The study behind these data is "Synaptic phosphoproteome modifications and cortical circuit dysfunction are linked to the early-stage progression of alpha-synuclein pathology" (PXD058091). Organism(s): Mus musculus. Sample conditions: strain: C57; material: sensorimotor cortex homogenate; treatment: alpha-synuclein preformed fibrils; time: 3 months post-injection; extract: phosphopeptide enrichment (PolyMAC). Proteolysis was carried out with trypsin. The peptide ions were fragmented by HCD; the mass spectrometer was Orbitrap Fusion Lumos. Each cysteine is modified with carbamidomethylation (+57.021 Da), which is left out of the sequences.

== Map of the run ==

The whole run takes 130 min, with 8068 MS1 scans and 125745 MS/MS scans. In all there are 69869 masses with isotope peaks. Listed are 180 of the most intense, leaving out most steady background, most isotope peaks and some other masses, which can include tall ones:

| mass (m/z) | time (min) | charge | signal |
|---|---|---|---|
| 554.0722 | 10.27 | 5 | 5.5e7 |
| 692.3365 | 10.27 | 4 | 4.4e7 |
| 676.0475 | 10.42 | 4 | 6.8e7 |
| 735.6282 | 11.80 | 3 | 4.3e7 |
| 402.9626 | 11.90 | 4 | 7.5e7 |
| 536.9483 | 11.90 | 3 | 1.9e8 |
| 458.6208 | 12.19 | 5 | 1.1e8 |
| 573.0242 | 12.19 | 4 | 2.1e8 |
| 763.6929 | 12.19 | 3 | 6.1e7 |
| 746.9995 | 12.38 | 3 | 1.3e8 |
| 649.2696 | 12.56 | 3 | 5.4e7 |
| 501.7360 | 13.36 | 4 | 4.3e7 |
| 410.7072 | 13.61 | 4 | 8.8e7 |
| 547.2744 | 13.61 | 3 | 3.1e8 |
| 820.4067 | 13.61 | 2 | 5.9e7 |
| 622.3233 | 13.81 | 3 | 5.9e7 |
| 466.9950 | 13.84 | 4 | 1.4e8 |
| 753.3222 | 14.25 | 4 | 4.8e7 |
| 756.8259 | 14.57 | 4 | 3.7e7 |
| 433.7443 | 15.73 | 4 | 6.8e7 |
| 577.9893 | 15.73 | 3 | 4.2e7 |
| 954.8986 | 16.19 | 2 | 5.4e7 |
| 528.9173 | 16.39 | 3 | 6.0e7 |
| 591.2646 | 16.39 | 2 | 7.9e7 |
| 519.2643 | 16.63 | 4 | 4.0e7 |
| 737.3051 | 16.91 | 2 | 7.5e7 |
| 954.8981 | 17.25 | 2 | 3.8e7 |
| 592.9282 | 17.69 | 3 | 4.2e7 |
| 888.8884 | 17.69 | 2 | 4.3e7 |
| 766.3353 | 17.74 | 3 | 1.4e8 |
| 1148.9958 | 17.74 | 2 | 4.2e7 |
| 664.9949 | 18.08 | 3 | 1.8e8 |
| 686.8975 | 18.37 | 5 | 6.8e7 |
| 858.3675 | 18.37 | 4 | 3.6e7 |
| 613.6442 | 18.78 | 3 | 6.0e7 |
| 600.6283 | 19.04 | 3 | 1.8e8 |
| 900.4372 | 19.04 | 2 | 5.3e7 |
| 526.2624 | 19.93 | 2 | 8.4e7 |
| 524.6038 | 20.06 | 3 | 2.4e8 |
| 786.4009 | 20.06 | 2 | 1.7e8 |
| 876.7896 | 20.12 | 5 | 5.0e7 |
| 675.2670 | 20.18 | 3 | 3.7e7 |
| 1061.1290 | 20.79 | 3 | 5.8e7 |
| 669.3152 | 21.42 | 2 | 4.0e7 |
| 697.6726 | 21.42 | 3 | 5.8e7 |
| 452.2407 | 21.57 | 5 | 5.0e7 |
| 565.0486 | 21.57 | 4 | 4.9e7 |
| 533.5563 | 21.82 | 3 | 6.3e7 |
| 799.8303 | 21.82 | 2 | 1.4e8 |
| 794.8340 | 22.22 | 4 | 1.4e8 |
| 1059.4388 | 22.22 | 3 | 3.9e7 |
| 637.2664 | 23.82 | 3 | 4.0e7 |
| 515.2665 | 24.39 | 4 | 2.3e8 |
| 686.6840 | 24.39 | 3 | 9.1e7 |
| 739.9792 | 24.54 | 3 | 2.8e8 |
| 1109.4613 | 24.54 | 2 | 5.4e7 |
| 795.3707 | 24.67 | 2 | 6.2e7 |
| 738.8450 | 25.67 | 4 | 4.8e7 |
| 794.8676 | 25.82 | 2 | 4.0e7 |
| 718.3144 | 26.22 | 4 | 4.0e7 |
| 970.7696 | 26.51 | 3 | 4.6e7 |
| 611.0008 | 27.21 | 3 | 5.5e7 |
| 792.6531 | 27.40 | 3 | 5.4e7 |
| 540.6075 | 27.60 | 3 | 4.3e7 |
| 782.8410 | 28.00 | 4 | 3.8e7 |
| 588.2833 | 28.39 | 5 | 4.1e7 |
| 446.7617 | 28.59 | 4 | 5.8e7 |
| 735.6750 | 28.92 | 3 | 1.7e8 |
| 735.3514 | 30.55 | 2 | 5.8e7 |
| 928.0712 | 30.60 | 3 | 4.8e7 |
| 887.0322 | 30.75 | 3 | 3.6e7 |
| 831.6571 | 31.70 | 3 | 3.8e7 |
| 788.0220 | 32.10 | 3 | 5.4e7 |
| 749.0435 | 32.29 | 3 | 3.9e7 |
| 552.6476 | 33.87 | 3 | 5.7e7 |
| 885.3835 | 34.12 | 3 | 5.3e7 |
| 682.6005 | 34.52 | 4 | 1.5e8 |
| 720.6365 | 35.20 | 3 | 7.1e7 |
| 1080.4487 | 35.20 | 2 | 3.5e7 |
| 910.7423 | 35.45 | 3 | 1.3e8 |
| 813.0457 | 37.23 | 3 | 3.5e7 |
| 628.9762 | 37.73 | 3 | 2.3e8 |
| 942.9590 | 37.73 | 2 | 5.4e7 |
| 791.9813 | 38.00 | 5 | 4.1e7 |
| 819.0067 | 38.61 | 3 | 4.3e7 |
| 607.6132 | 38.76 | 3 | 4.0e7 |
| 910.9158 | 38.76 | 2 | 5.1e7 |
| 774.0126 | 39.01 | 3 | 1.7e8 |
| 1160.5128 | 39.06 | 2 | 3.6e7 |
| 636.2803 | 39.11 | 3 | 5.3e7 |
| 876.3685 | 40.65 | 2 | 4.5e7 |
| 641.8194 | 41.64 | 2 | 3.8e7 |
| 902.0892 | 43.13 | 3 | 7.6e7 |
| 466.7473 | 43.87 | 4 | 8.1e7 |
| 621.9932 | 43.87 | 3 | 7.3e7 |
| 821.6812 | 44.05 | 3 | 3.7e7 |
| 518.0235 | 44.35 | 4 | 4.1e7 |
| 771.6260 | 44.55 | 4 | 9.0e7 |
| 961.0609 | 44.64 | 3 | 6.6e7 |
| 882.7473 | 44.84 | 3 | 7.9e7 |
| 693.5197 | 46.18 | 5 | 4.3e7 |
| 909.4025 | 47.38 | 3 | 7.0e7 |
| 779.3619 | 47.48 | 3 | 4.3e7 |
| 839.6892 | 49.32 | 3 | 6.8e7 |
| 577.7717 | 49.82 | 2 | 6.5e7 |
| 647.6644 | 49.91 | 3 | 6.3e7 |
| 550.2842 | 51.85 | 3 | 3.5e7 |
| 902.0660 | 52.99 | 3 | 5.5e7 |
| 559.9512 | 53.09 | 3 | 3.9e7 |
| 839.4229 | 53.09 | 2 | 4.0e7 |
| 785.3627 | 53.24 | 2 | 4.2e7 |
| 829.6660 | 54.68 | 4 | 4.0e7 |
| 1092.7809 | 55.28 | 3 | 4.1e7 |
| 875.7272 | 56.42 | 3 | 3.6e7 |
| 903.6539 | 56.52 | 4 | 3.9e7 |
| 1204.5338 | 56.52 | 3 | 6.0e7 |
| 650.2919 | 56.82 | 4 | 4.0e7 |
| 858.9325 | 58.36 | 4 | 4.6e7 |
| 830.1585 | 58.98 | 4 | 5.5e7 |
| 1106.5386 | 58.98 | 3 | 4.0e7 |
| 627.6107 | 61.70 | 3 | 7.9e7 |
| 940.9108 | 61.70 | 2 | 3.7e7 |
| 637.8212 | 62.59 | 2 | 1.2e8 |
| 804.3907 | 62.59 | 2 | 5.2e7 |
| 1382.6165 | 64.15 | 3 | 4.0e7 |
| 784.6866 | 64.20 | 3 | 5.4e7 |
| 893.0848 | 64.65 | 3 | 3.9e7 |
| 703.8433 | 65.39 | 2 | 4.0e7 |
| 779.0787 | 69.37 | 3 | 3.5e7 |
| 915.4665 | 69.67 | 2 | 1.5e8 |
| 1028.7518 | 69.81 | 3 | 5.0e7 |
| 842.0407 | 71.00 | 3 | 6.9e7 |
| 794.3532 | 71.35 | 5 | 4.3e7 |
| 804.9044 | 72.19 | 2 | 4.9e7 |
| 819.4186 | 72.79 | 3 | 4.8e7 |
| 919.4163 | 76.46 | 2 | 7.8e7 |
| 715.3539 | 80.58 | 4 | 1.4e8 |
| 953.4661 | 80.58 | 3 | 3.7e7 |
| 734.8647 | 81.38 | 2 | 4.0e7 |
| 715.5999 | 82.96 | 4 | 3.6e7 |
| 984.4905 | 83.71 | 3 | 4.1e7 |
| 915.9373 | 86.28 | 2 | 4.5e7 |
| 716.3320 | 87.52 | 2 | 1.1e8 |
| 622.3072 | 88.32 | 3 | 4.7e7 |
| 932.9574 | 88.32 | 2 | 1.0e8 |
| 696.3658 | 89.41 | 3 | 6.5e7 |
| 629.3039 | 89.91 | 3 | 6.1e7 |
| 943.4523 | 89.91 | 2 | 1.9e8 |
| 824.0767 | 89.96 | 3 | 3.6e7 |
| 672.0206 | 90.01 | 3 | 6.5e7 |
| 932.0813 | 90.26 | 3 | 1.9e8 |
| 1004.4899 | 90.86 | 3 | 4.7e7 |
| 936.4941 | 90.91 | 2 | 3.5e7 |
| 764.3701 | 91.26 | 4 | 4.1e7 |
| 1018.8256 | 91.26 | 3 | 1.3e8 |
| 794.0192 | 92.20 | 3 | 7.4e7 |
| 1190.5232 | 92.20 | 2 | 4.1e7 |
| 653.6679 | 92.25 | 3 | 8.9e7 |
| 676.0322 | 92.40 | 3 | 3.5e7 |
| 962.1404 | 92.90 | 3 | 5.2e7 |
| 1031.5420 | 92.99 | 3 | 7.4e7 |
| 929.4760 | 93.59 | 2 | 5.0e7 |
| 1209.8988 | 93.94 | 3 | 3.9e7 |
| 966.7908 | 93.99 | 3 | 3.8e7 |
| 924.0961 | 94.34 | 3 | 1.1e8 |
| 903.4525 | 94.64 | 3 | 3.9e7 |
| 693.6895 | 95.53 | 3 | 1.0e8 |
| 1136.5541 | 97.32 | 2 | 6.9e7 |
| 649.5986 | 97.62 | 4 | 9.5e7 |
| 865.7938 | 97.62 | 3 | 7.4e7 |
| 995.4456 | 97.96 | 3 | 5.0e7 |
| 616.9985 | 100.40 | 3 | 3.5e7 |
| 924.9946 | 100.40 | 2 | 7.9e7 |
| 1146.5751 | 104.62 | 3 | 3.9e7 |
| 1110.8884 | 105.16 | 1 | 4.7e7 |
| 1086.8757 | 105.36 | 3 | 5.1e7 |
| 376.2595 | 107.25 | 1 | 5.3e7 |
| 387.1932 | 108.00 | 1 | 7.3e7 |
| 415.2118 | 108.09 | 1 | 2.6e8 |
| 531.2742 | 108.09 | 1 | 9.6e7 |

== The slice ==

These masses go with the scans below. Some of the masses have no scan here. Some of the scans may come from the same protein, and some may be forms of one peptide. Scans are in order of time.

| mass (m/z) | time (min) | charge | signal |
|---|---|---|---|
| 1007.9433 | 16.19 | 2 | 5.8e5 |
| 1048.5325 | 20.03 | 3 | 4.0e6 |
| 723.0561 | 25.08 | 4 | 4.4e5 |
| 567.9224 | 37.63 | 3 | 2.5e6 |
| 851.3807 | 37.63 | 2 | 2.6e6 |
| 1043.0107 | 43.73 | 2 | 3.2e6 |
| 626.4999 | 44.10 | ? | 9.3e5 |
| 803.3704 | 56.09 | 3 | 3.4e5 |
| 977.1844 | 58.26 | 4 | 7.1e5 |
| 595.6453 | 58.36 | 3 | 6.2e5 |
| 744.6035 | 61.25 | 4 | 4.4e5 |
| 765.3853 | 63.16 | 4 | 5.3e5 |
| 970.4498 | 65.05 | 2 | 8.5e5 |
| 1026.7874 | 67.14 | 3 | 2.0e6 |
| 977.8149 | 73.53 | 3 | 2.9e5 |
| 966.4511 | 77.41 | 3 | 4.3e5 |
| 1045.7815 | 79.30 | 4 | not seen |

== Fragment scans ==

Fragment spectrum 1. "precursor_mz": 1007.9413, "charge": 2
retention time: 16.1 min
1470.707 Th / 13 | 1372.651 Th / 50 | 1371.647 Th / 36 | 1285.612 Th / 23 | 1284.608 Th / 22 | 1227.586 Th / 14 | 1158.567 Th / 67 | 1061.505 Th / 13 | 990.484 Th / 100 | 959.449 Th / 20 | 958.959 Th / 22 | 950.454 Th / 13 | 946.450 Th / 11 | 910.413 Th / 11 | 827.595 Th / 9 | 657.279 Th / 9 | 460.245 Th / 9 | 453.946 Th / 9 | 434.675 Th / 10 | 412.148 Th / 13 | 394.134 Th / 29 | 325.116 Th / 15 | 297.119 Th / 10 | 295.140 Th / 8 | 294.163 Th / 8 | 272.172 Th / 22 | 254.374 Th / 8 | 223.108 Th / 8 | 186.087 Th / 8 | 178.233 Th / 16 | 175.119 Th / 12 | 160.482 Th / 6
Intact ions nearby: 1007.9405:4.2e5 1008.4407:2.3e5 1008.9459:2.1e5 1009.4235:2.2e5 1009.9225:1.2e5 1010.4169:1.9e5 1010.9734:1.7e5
Fragment annotation: 175.12 y1+, 186.09 b2+, 272.17 y2+, 990.48 y10+, 1158.57 y12+, 1227.59 y13-H3PO4+, 1284.61 y14-H3PO4+, 1285.61 y14-H3PO4+ M+1, 1371.65 y15-H3PO4+, 1372.65 y15-H3PO4+ M+1, 1470.71 y16-H3PO4+
Possible identities:
1. QGSSSVSGS[+79.9663]PAPSTSGTSTPR (prob. 98%)

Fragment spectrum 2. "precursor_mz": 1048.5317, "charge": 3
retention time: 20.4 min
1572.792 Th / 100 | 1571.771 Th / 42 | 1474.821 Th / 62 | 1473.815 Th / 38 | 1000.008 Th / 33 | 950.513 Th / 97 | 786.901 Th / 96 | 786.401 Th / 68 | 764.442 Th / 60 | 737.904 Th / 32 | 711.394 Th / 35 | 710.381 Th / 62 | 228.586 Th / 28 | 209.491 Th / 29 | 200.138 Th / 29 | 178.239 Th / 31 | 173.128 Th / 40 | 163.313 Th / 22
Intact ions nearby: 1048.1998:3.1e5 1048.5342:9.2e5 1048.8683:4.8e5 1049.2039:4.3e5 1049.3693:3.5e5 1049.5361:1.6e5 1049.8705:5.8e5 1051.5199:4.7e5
Fragment annotation: nothing assigned
Possible identities: no reliable match

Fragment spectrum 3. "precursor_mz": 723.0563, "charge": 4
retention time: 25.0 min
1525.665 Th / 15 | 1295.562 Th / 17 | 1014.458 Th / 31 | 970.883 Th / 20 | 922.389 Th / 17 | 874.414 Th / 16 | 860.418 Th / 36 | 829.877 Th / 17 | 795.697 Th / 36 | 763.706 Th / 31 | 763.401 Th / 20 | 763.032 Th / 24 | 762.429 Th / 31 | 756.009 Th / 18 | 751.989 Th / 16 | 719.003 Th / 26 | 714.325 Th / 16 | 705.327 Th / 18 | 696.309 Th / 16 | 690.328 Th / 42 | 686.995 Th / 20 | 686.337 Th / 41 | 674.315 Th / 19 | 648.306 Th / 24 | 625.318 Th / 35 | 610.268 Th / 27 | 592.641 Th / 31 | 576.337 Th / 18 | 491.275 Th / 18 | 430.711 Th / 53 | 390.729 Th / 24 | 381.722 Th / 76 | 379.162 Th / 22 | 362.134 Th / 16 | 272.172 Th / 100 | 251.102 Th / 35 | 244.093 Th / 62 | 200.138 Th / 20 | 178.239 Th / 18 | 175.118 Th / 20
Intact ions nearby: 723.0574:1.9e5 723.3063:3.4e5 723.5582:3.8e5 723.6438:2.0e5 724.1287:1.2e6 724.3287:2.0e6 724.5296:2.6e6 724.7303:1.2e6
Fragment annotation: 175.12 y1+, 244.09 b3+, 272.17 y2+, 381.72 y7-H3PO4++, 430.71 y7++, 674.32 y5-H2O+, 762.43 y7-H3PO4+, 860.42 y7+
Possible identities:
1. GADYTEPDS[+79.9663]PREPPGGAHDPAPRS[+79.9663]PR (prob. 45%)
2. GADYT[+79.9663]EPDSPREPPGGAHDPAPRS[+79.9663]PR (prob. 10%)

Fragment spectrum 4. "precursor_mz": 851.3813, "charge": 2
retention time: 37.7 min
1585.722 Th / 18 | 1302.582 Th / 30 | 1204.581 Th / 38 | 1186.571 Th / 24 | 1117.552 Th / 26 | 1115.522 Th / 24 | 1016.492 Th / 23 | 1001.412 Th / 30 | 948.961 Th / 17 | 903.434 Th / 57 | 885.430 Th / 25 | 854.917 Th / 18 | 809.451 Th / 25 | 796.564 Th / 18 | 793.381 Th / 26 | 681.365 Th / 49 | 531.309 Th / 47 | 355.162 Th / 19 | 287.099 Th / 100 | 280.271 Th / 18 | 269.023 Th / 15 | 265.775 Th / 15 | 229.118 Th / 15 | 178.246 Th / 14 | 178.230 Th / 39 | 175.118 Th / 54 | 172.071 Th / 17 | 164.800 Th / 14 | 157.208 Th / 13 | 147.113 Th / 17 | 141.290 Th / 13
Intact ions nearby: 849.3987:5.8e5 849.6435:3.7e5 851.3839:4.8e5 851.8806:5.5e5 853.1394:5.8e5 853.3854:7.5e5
Fragment annotation: 172.07 b2+, 175.12 y1+, 229.12 int. DL, 287.10 b3+, 531.31 y4+, 903.43 y8-H3PO4+, 1001.41 y8+, 1117.55 y10-H3PO4+, 1204.58 y11-H3PO4+, 1302.58 y11+
Possible identities:
1. GNDLSTISDTS[+79.9663]PMKR (prob. 85%)
2. GNDLSTISDT[+79.9663]SPMKR (prob. 5%)
3. GNDLSTIS[+79.9663]DTSPMKR (prob. 5%)

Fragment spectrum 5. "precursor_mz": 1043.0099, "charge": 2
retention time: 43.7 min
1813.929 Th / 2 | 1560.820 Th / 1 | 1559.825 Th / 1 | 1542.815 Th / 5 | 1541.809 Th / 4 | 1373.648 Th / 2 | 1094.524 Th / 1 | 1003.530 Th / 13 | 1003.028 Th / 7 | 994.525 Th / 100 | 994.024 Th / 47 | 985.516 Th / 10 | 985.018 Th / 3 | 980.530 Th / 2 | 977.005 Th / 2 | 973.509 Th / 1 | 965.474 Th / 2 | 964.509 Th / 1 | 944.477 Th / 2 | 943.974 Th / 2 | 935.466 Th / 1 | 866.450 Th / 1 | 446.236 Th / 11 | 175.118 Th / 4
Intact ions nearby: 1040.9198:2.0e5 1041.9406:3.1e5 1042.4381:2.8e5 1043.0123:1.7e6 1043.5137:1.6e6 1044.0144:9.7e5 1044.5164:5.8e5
Fragment annotation: 175.12 y1+, 446.24 y4+, 965.47 y9+, 973.51 b8-H2O+, 994.02 parent-H3PO4++, 994.53 parent-H3PO4++ M+1, 1094.52 y10+, 1541.81 b14-H3PO4+, 1542.82 b14-H3PO4+ M+1
Possible identities:
1. KQNLLAS[+79.9663]REALYGDAAER (prob. 60%)

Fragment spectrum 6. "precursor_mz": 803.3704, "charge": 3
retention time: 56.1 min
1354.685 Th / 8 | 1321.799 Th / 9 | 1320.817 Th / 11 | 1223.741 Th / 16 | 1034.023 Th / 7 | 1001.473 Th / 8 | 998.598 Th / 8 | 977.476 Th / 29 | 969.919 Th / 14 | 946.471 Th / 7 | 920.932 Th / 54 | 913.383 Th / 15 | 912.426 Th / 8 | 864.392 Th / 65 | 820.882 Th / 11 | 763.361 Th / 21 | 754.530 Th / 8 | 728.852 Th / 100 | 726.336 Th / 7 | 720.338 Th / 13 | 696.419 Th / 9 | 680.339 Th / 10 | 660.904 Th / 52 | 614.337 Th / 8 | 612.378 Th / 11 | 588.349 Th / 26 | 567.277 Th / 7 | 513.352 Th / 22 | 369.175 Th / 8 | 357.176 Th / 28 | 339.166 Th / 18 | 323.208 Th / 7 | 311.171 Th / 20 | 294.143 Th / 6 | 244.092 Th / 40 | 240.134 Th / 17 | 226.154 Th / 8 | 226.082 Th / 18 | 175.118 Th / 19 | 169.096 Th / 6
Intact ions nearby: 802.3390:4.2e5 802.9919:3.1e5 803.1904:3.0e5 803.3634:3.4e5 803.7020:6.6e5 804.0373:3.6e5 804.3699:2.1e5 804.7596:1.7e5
Fragment annotation: 175.12 y1+, 226.08 b2-H2O+, 244.09 b2+, 339.17 b3-H2O+, 357.18 b3+, 588.35 y5+, 720.34 y12-NH3++, 728.85 y12++, 763.36 y13-H3PO4++, 820.88 y14-H3PO4++, 864.39 y15-H3PO4++, 913.38 y15++, 920.93 y16-H3PO4++, 946.47 y8+, 969.92 y16++, 977.48 y17-H3PO4++, 1034.02 y18-H3PO4++
Possible identities:
1. ENLLLSDS[+79.9663]PPCRENDAIQTR (prob. 99%)

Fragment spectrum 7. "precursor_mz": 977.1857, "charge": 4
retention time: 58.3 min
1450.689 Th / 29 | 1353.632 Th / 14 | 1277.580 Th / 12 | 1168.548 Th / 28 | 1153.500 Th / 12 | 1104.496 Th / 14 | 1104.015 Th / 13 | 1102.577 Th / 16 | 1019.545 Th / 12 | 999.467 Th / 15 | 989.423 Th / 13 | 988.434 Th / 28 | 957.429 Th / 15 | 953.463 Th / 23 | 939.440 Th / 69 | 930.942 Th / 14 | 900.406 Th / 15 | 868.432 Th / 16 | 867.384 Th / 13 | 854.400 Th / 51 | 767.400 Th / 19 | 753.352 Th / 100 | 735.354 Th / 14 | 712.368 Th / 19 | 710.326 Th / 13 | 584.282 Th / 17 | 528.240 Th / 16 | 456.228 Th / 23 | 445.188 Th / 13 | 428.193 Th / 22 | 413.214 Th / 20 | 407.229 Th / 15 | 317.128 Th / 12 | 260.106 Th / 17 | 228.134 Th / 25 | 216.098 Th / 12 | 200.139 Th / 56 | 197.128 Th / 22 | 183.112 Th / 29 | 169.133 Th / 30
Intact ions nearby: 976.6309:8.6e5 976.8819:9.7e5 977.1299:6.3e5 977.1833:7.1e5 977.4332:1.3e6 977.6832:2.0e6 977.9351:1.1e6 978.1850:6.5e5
Fragment annotation: 169.13 int. VP-CO, 197.13 int. VP, 200.14 a2+, 216.10 int. SQ, 228.13 b2+, 260.11 int. MQ, 317.13 int. MQG, 407.23 b4-NH3+, 413.21 y3+, 456.23 int. PVMQ, 528.24 y4+, 584.28 int. PVMQGA, 753.35 y6+, 854.40 y7+, 868.43 b9+, 939.44 y18-H3PO4++, 953.46 y8+, 988.43 y18++, 999.47 b10+, 1104.02 y22-H3PO4++, 1168.55 y10+, 1353.63 y12+, 1450.69 y13+
Possible identities:
1. QVPVMQGAGMQGASMQGGSQPGGFS[+79.9663]PGQSQVTPQDHEK (prob. 90%)

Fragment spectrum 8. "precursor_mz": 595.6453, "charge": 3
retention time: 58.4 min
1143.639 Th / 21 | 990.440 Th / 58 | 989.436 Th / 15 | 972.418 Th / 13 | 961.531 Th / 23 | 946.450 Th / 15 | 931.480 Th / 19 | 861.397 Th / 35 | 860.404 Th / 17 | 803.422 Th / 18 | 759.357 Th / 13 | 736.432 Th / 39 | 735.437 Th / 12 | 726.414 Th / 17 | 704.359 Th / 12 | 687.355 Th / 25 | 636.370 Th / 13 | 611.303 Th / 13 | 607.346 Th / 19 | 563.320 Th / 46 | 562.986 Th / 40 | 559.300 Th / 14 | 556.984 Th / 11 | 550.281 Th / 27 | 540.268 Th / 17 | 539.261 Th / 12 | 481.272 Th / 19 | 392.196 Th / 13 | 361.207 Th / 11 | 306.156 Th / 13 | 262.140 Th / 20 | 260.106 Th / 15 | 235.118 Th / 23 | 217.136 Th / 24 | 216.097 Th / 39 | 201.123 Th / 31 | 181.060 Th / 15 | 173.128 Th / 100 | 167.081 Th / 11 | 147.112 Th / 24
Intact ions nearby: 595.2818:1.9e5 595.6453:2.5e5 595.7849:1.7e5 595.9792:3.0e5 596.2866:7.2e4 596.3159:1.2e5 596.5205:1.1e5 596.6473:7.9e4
Fragment annotation: 147.11 y1+, 216.10 b2+, 262.14 y2+, 361.21 y3+, 481.27 y8++, 562.99 parent-H3PO4+++, 563.32 parent-H3PO4+++ M+1, 607.35 y5+, 636.37 y11-H3PO4++, 726.41 b7-H3PO4+, 735.44 y6+, 736.43 y13-H3PO4++, 961.53 y8+, 1143.64 y10-H3PO4+
Possible identities:
1. SQSLKS[+79.9663]IPEKFVVDK (prob. 98%)

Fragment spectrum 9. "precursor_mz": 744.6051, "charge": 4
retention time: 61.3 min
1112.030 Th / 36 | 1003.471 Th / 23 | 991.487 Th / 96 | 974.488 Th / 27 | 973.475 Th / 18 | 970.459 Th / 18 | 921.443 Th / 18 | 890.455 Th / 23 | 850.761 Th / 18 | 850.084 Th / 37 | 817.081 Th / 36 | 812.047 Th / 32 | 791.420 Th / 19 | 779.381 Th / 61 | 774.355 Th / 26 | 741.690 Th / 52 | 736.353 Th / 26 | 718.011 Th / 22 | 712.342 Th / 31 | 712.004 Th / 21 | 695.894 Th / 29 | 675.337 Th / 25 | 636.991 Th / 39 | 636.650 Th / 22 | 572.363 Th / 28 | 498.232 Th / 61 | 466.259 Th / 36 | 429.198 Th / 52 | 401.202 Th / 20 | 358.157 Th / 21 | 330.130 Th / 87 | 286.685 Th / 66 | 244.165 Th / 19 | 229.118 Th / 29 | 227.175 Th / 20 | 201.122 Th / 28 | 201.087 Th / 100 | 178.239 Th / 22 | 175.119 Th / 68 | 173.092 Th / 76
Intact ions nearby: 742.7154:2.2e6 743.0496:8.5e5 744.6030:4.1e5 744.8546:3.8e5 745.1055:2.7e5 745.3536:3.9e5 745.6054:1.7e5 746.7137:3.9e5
Fragment annotation: 173.09 a2+, 175.12 y1+, 201.09 b2+, 201.12 int. EV-CO, 227.18 int. IL, 229.12 int. EV, 286.69 y5++, 330.13 b3+, 401.20 a4+, 429.20 b4+, 466.26 y8++, 572.36 y5+, 774.36 y19+++, 812.05 y20+++, 1003.47 y16++, 1112.03 y19-H3PO4++
Possible identities:
1. AEEVILAEDET[+79.9663]DVEQRHPFDGALRR (prob. 90%)

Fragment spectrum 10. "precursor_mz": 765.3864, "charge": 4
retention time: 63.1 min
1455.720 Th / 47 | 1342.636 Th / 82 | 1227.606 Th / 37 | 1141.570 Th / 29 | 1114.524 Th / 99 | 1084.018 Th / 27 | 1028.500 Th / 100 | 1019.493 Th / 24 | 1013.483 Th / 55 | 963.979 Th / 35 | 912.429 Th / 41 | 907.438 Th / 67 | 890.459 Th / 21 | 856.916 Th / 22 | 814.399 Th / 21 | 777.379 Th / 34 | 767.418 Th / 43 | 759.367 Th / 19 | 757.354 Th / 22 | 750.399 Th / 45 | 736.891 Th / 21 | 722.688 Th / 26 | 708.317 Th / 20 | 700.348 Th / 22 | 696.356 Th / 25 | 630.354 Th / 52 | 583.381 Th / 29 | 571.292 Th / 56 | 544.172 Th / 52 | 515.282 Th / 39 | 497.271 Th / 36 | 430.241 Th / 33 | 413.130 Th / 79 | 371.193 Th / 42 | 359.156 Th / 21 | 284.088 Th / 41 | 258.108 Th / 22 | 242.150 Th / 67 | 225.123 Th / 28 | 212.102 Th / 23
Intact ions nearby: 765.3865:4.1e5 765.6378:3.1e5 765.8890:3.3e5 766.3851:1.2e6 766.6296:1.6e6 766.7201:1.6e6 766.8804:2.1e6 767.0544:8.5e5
Fragment annotation: 430.24 y4+, 571.29 y10++, 583.38 b5+, 630.35 y6+, 750.40 y7-NH3+, 757.35 y14++, 767.42 y7+, 1141.57 y10+
Possible identities:
1. KLLLDPSSTPT[+79.9663]KALN[+0.9840]GAEPNYHSLPSAR (prob. 55%)

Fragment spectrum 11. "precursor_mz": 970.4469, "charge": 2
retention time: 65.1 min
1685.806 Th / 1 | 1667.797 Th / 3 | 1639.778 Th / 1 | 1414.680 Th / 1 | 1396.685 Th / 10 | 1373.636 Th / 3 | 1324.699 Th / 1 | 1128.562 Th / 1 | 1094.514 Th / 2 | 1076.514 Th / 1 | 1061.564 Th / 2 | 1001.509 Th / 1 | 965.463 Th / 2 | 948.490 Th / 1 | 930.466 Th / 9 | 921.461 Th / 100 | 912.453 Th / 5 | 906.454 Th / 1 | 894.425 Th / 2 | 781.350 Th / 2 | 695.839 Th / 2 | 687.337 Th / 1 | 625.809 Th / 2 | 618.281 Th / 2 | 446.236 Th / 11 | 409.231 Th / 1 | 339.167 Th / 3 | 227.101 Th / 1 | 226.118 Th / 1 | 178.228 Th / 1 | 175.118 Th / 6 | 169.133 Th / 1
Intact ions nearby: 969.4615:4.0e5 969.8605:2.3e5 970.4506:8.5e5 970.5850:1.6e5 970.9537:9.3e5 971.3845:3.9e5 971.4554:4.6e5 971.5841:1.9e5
Fragment annotation: 175.12 y1+, 339.17 b3+, 446.24 y4+, 618.28 y6+, 625.81 y11++, 695.84 y13-H3PO4++, 781.35 y7+, 894.43 y8+, 921.46 parent-H3PO4++, 948.49 b9-H3PO4+, 965.46 y9+, 1061.56 b10-H3PO4+, 1076.51 y10-H2O+, 1094.51 y10+, 1396.69 b13-H3PO4+, 1667.80 b16-H3PO4+
Possible identities:
1. [-17.0265]-QNLLAS[+79.9663]REALYGDAAER (prob. 99%)

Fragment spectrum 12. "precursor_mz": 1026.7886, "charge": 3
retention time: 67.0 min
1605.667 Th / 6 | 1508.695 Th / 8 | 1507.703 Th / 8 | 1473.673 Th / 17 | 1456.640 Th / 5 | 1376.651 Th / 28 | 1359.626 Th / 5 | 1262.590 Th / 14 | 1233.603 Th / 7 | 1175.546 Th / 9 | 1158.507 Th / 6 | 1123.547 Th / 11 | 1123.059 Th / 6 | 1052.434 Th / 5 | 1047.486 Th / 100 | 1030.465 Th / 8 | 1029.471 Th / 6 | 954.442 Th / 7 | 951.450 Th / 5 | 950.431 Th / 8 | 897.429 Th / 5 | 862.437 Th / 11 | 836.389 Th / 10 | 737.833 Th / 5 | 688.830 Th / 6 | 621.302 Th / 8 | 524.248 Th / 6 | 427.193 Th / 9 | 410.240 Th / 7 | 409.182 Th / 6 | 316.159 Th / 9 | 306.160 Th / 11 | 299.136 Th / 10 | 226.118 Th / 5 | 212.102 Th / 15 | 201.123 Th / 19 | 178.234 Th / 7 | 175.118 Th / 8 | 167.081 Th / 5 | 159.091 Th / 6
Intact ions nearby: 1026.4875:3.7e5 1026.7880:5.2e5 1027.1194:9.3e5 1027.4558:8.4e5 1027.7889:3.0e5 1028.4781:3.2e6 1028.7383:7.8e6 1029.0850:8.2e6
Fragment annotation: 159.09 immonium W, 175.12 y1+, 212.10 int. PN, 226.12 int. QP, 299.14 int. PNS, 306.16 y2+, 427.19 int. PNSQ, 524.25 y9++, 621.30 y5+, 688.83 b13-H3PO4++, 737.83 b13++, 836.39 y7+, 897.43 b8-H3PO4+, 950.43 y8+, 954.44 b9-H3PO4+, 1029.47 y9-H2O+, 1030.47 y9-NH3+, 1047.49 y9+, 1052.43 b9+, 1158.51 y10-NH3+, 1175.55 y10+, 1233.60 y22++, 1262.59 y11+, 1359.63 b12+, 1376.65 b13-H3PO4+, 1456.64 b13-H2O+, 1473.67 y13+, 1507.70 b14-H3PO4+, 1508.70 b14-H3PO4+ M+1, 1605.67 b14+
Possible identities:
1. TGTWS[+79.9663]PERGPPIDMPNSQPNSQSVEMR (prob. 80%)
2. TGT[+79.9663]WSPERGPPIDMPNSQPNSQSVEMR (prob. 10%)
3. T[+79.9663]GTWSPERGPPIDMPNSQPNSQSVEMR (prob. 5%)

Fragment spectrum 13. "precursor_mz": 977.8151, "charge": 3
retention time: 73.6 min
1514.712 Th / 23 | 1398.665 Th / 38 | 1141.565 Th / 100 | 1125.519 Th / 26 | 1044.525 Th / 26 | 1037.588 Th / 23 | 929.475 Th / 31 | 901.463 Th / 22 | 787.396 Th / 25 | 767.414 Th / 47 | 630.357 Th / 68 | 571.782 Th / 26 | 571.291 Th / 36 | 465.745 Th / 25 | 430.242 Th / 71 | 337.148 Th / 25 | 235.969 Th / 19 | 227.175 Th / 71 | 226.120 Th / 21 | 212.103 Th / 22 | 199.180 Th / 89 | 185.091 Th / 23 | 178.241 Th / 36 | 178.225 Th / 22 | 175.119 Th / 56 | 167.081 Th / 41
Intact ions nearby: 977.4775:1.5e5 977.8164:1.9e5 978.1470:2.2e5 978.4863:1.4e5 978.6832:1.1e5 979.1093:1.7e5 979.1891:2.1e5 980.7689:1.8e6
Fragment annotation: 167.08 int. PS-H2O, 175.12 y1+, 185.09 int. PS, 199.18 a2+, 212.10 int. PN, 227.18 b2+, 430.24 y4+, 465.75 y8++, 571.29 y10++, 630.36 y6+, 767.41 y7+, 1044.53 y9+, 1141.57 y10+, 1398.67 y13+
Possible identities:
1. LLLDPS[+79.9663]STPTKALN[+0.9840]GAEPNYHSLPSAR selected as M+1 (prob. 85%)

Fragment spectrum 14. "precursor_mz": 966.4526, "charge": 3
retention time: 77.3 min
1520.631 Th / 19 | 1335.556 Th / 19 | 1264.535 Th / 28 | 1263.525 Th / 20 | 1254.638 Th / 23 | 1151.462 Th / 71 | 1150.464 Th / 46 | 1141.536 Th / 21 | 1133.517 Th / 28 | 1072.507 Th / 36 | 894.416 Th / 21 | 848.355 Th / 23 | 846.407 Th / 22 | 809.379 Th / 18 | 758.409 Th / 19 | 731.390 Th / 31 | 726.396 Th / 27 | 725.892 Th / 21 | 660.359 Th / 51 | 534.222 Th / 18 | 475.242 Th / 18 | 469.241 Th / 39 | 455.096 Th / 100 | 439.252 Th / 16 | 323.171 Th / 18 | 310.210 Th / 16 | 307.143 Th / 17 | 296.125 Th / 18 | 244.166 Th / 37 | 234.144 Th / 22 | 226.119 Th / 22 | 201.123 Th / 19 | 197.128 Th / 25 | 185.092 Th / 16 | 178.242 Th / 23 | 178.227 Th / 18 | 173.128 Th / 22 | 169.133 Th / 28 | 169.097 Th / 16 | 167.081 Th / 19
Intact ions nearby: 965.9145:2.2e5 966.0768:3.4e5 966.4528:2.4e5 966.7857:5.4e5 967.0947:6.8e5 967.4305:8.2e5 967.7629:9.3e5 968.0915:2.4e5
Fragment annotation: 173.13 a2+, 201.12 b2+, 226.12 int. GAP, 234.14 y2+, 310.21 int. PVI, 439.25 int. PVIE, 469.24 b6-H2O+, 660.36 y6+, 731.39 y7+, 846.41 y8+, 894.42 y17-H3PO4++, 1072.51 y10+, 1141.54 y11-H3PO4+, 1254.64 b13-H2O+, 1335.56 y12-NH3+
Possible identities:
1. SLGTGAPVIESPYGESIS[+79.9663]PEDAPESISK (prob. 85%)

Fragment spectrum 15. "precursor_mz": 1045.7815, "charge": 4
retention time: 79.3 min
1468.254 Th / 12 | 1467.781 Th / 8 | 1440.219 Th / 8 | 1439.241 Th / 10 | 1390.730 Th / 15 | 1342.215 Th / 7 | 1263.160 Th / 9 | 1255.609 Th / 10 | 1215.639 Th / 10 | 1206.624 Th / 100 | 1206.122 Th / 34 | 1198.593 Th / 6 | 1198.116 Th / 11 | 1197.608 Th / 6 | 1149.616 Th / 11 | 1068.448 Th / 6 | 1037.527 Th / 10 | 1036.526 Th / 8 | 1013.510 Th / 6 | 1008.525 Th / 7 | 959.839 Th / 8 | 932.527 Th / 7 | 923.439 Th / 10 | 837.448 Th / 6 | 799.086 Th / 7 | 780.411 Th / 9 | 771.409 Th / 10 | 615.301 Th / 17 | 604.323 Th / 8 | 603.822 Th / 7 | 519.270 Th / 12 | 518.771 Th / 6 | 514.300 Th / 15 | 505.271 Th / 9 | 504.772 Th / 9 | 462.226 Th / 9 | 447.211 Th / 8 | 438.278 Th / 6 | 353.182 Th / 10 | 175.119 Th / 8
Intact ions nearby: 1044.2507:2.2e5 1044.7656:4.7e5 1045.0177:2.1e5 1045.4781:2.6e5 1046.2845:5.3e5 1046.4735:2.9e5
Fragment annotation: 175.12 y1+, 353.18 int. PPSA, 447.21 b4+, 462.23 b10++, 514.30 y4+, 518.77 b11++, 603.82 b13++, 604.32 b13++ M+1, 615.30 b6+, 923.44 b10+, 1008.53 y17-H3PO4++, 1036.53 b11+, 1037.53 b11+ M+1, 1149.62 b12+, 1206.12 y21-H3PO4++, 1206.62 b13+
Possible identities:
1. ATHHPAPGPGLLGPPSAIPGLQNQQLLGERVEEHS[+79.9663]PLER (prob. 90%)

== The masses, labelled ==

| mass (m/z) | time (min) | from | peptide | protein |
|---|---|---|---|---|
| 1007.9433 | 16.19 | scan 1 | QGSSSVSGS[+79.9663]PAPSTSGTSTPR | Cacna1a |
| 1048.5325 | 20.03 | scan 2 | no label | - |
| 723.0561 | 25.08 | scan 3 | GADYTEPDS[+79.9663]PREPPGGAHDPAPRS[+79.9663]PR (only a guess) | Cacna1a, if the peptide is right |
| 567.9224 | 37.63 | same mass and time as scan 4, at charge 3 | GNDLSTISDTS[+79.9663]PMKR (site uncertain) | Cacna1a |
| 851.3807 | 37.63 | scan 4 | GNDLSTISDTS[+79.9663]PMKR (site uncertain) | Cacna1a |
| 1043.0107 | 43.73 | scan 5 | KQNLLAS[+79.9663]REALYGDAAER (uncertain) | Cacna1a, if the peptide is right |
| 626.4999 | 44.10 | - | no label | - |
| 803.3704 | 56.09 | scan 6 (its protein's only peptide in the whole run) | ENLLLSDS[+79.9663]PPCRENDAIQTR | Rock2 (rests on one peptide) |
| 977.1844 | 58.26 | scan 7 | QVPVMQGAGMQGASMQGGSQPGGFS[+79.9663]PGQSQVTPQDHEK | Cstf2 |
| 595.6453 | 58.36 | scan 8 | SQSLKS[+79.9663]IPEKFVVDK | Lrrc8c |
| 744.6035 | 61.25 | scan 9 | AEEVILAEDET[+79.9663]DVEQRHPFDGALRR | Cacna1a |
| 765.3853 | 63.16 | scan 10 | KLLLDPSSTPT[+79.9663]KALN[+0.9840]GAEPNYHSLPSAR (uncertain) | Lamtor1, if the peptide is right |
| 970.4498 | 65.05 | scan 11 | [-17.0265]-QNLLAS[+79.9663]REALYGDAAER | Cacna1a |
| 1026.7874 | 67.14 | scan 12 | TGTWS[+79.9663]PERGPPIDMPNSQPNSQSVEMR (site uncertain) | Cacna1a |
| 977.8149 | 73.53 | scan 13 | LLLDPS[+79.9663]STPTKALN[+0.9840]GAEPNYHSLPSAR selected as M+1 | Lamtor1 |
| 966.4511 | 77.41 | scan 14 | SLGTGAPVIESPYGESIS[+79.9663]PEDAPESISK | Cstf2 |
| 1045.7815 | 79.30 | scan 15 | ATHHPAPGPGLLGPPSAIPGLQNQQLLGERVEEHS[+79.9663]PLER | Cacnb3 |

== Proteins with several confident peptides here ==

- Scans 1, 4, 9, 11 and 12: 5 peptides of Voltage-dependent P/Q-type calcium channel subunit alpha-1A (Cacna1a, P97445). These scans cover residues 401-425, 787-803, 1994-2020, 2061-2075 and 2212-2232 of its 2368 residues. Scans 3 and 5 may belong here too.
- Scans 7 and 14: 2 peptides of BetaCstF-64 variant 3 (Cstf2, B3V097). These scans cover residues 103-130 and 553-590 of its 630 residues.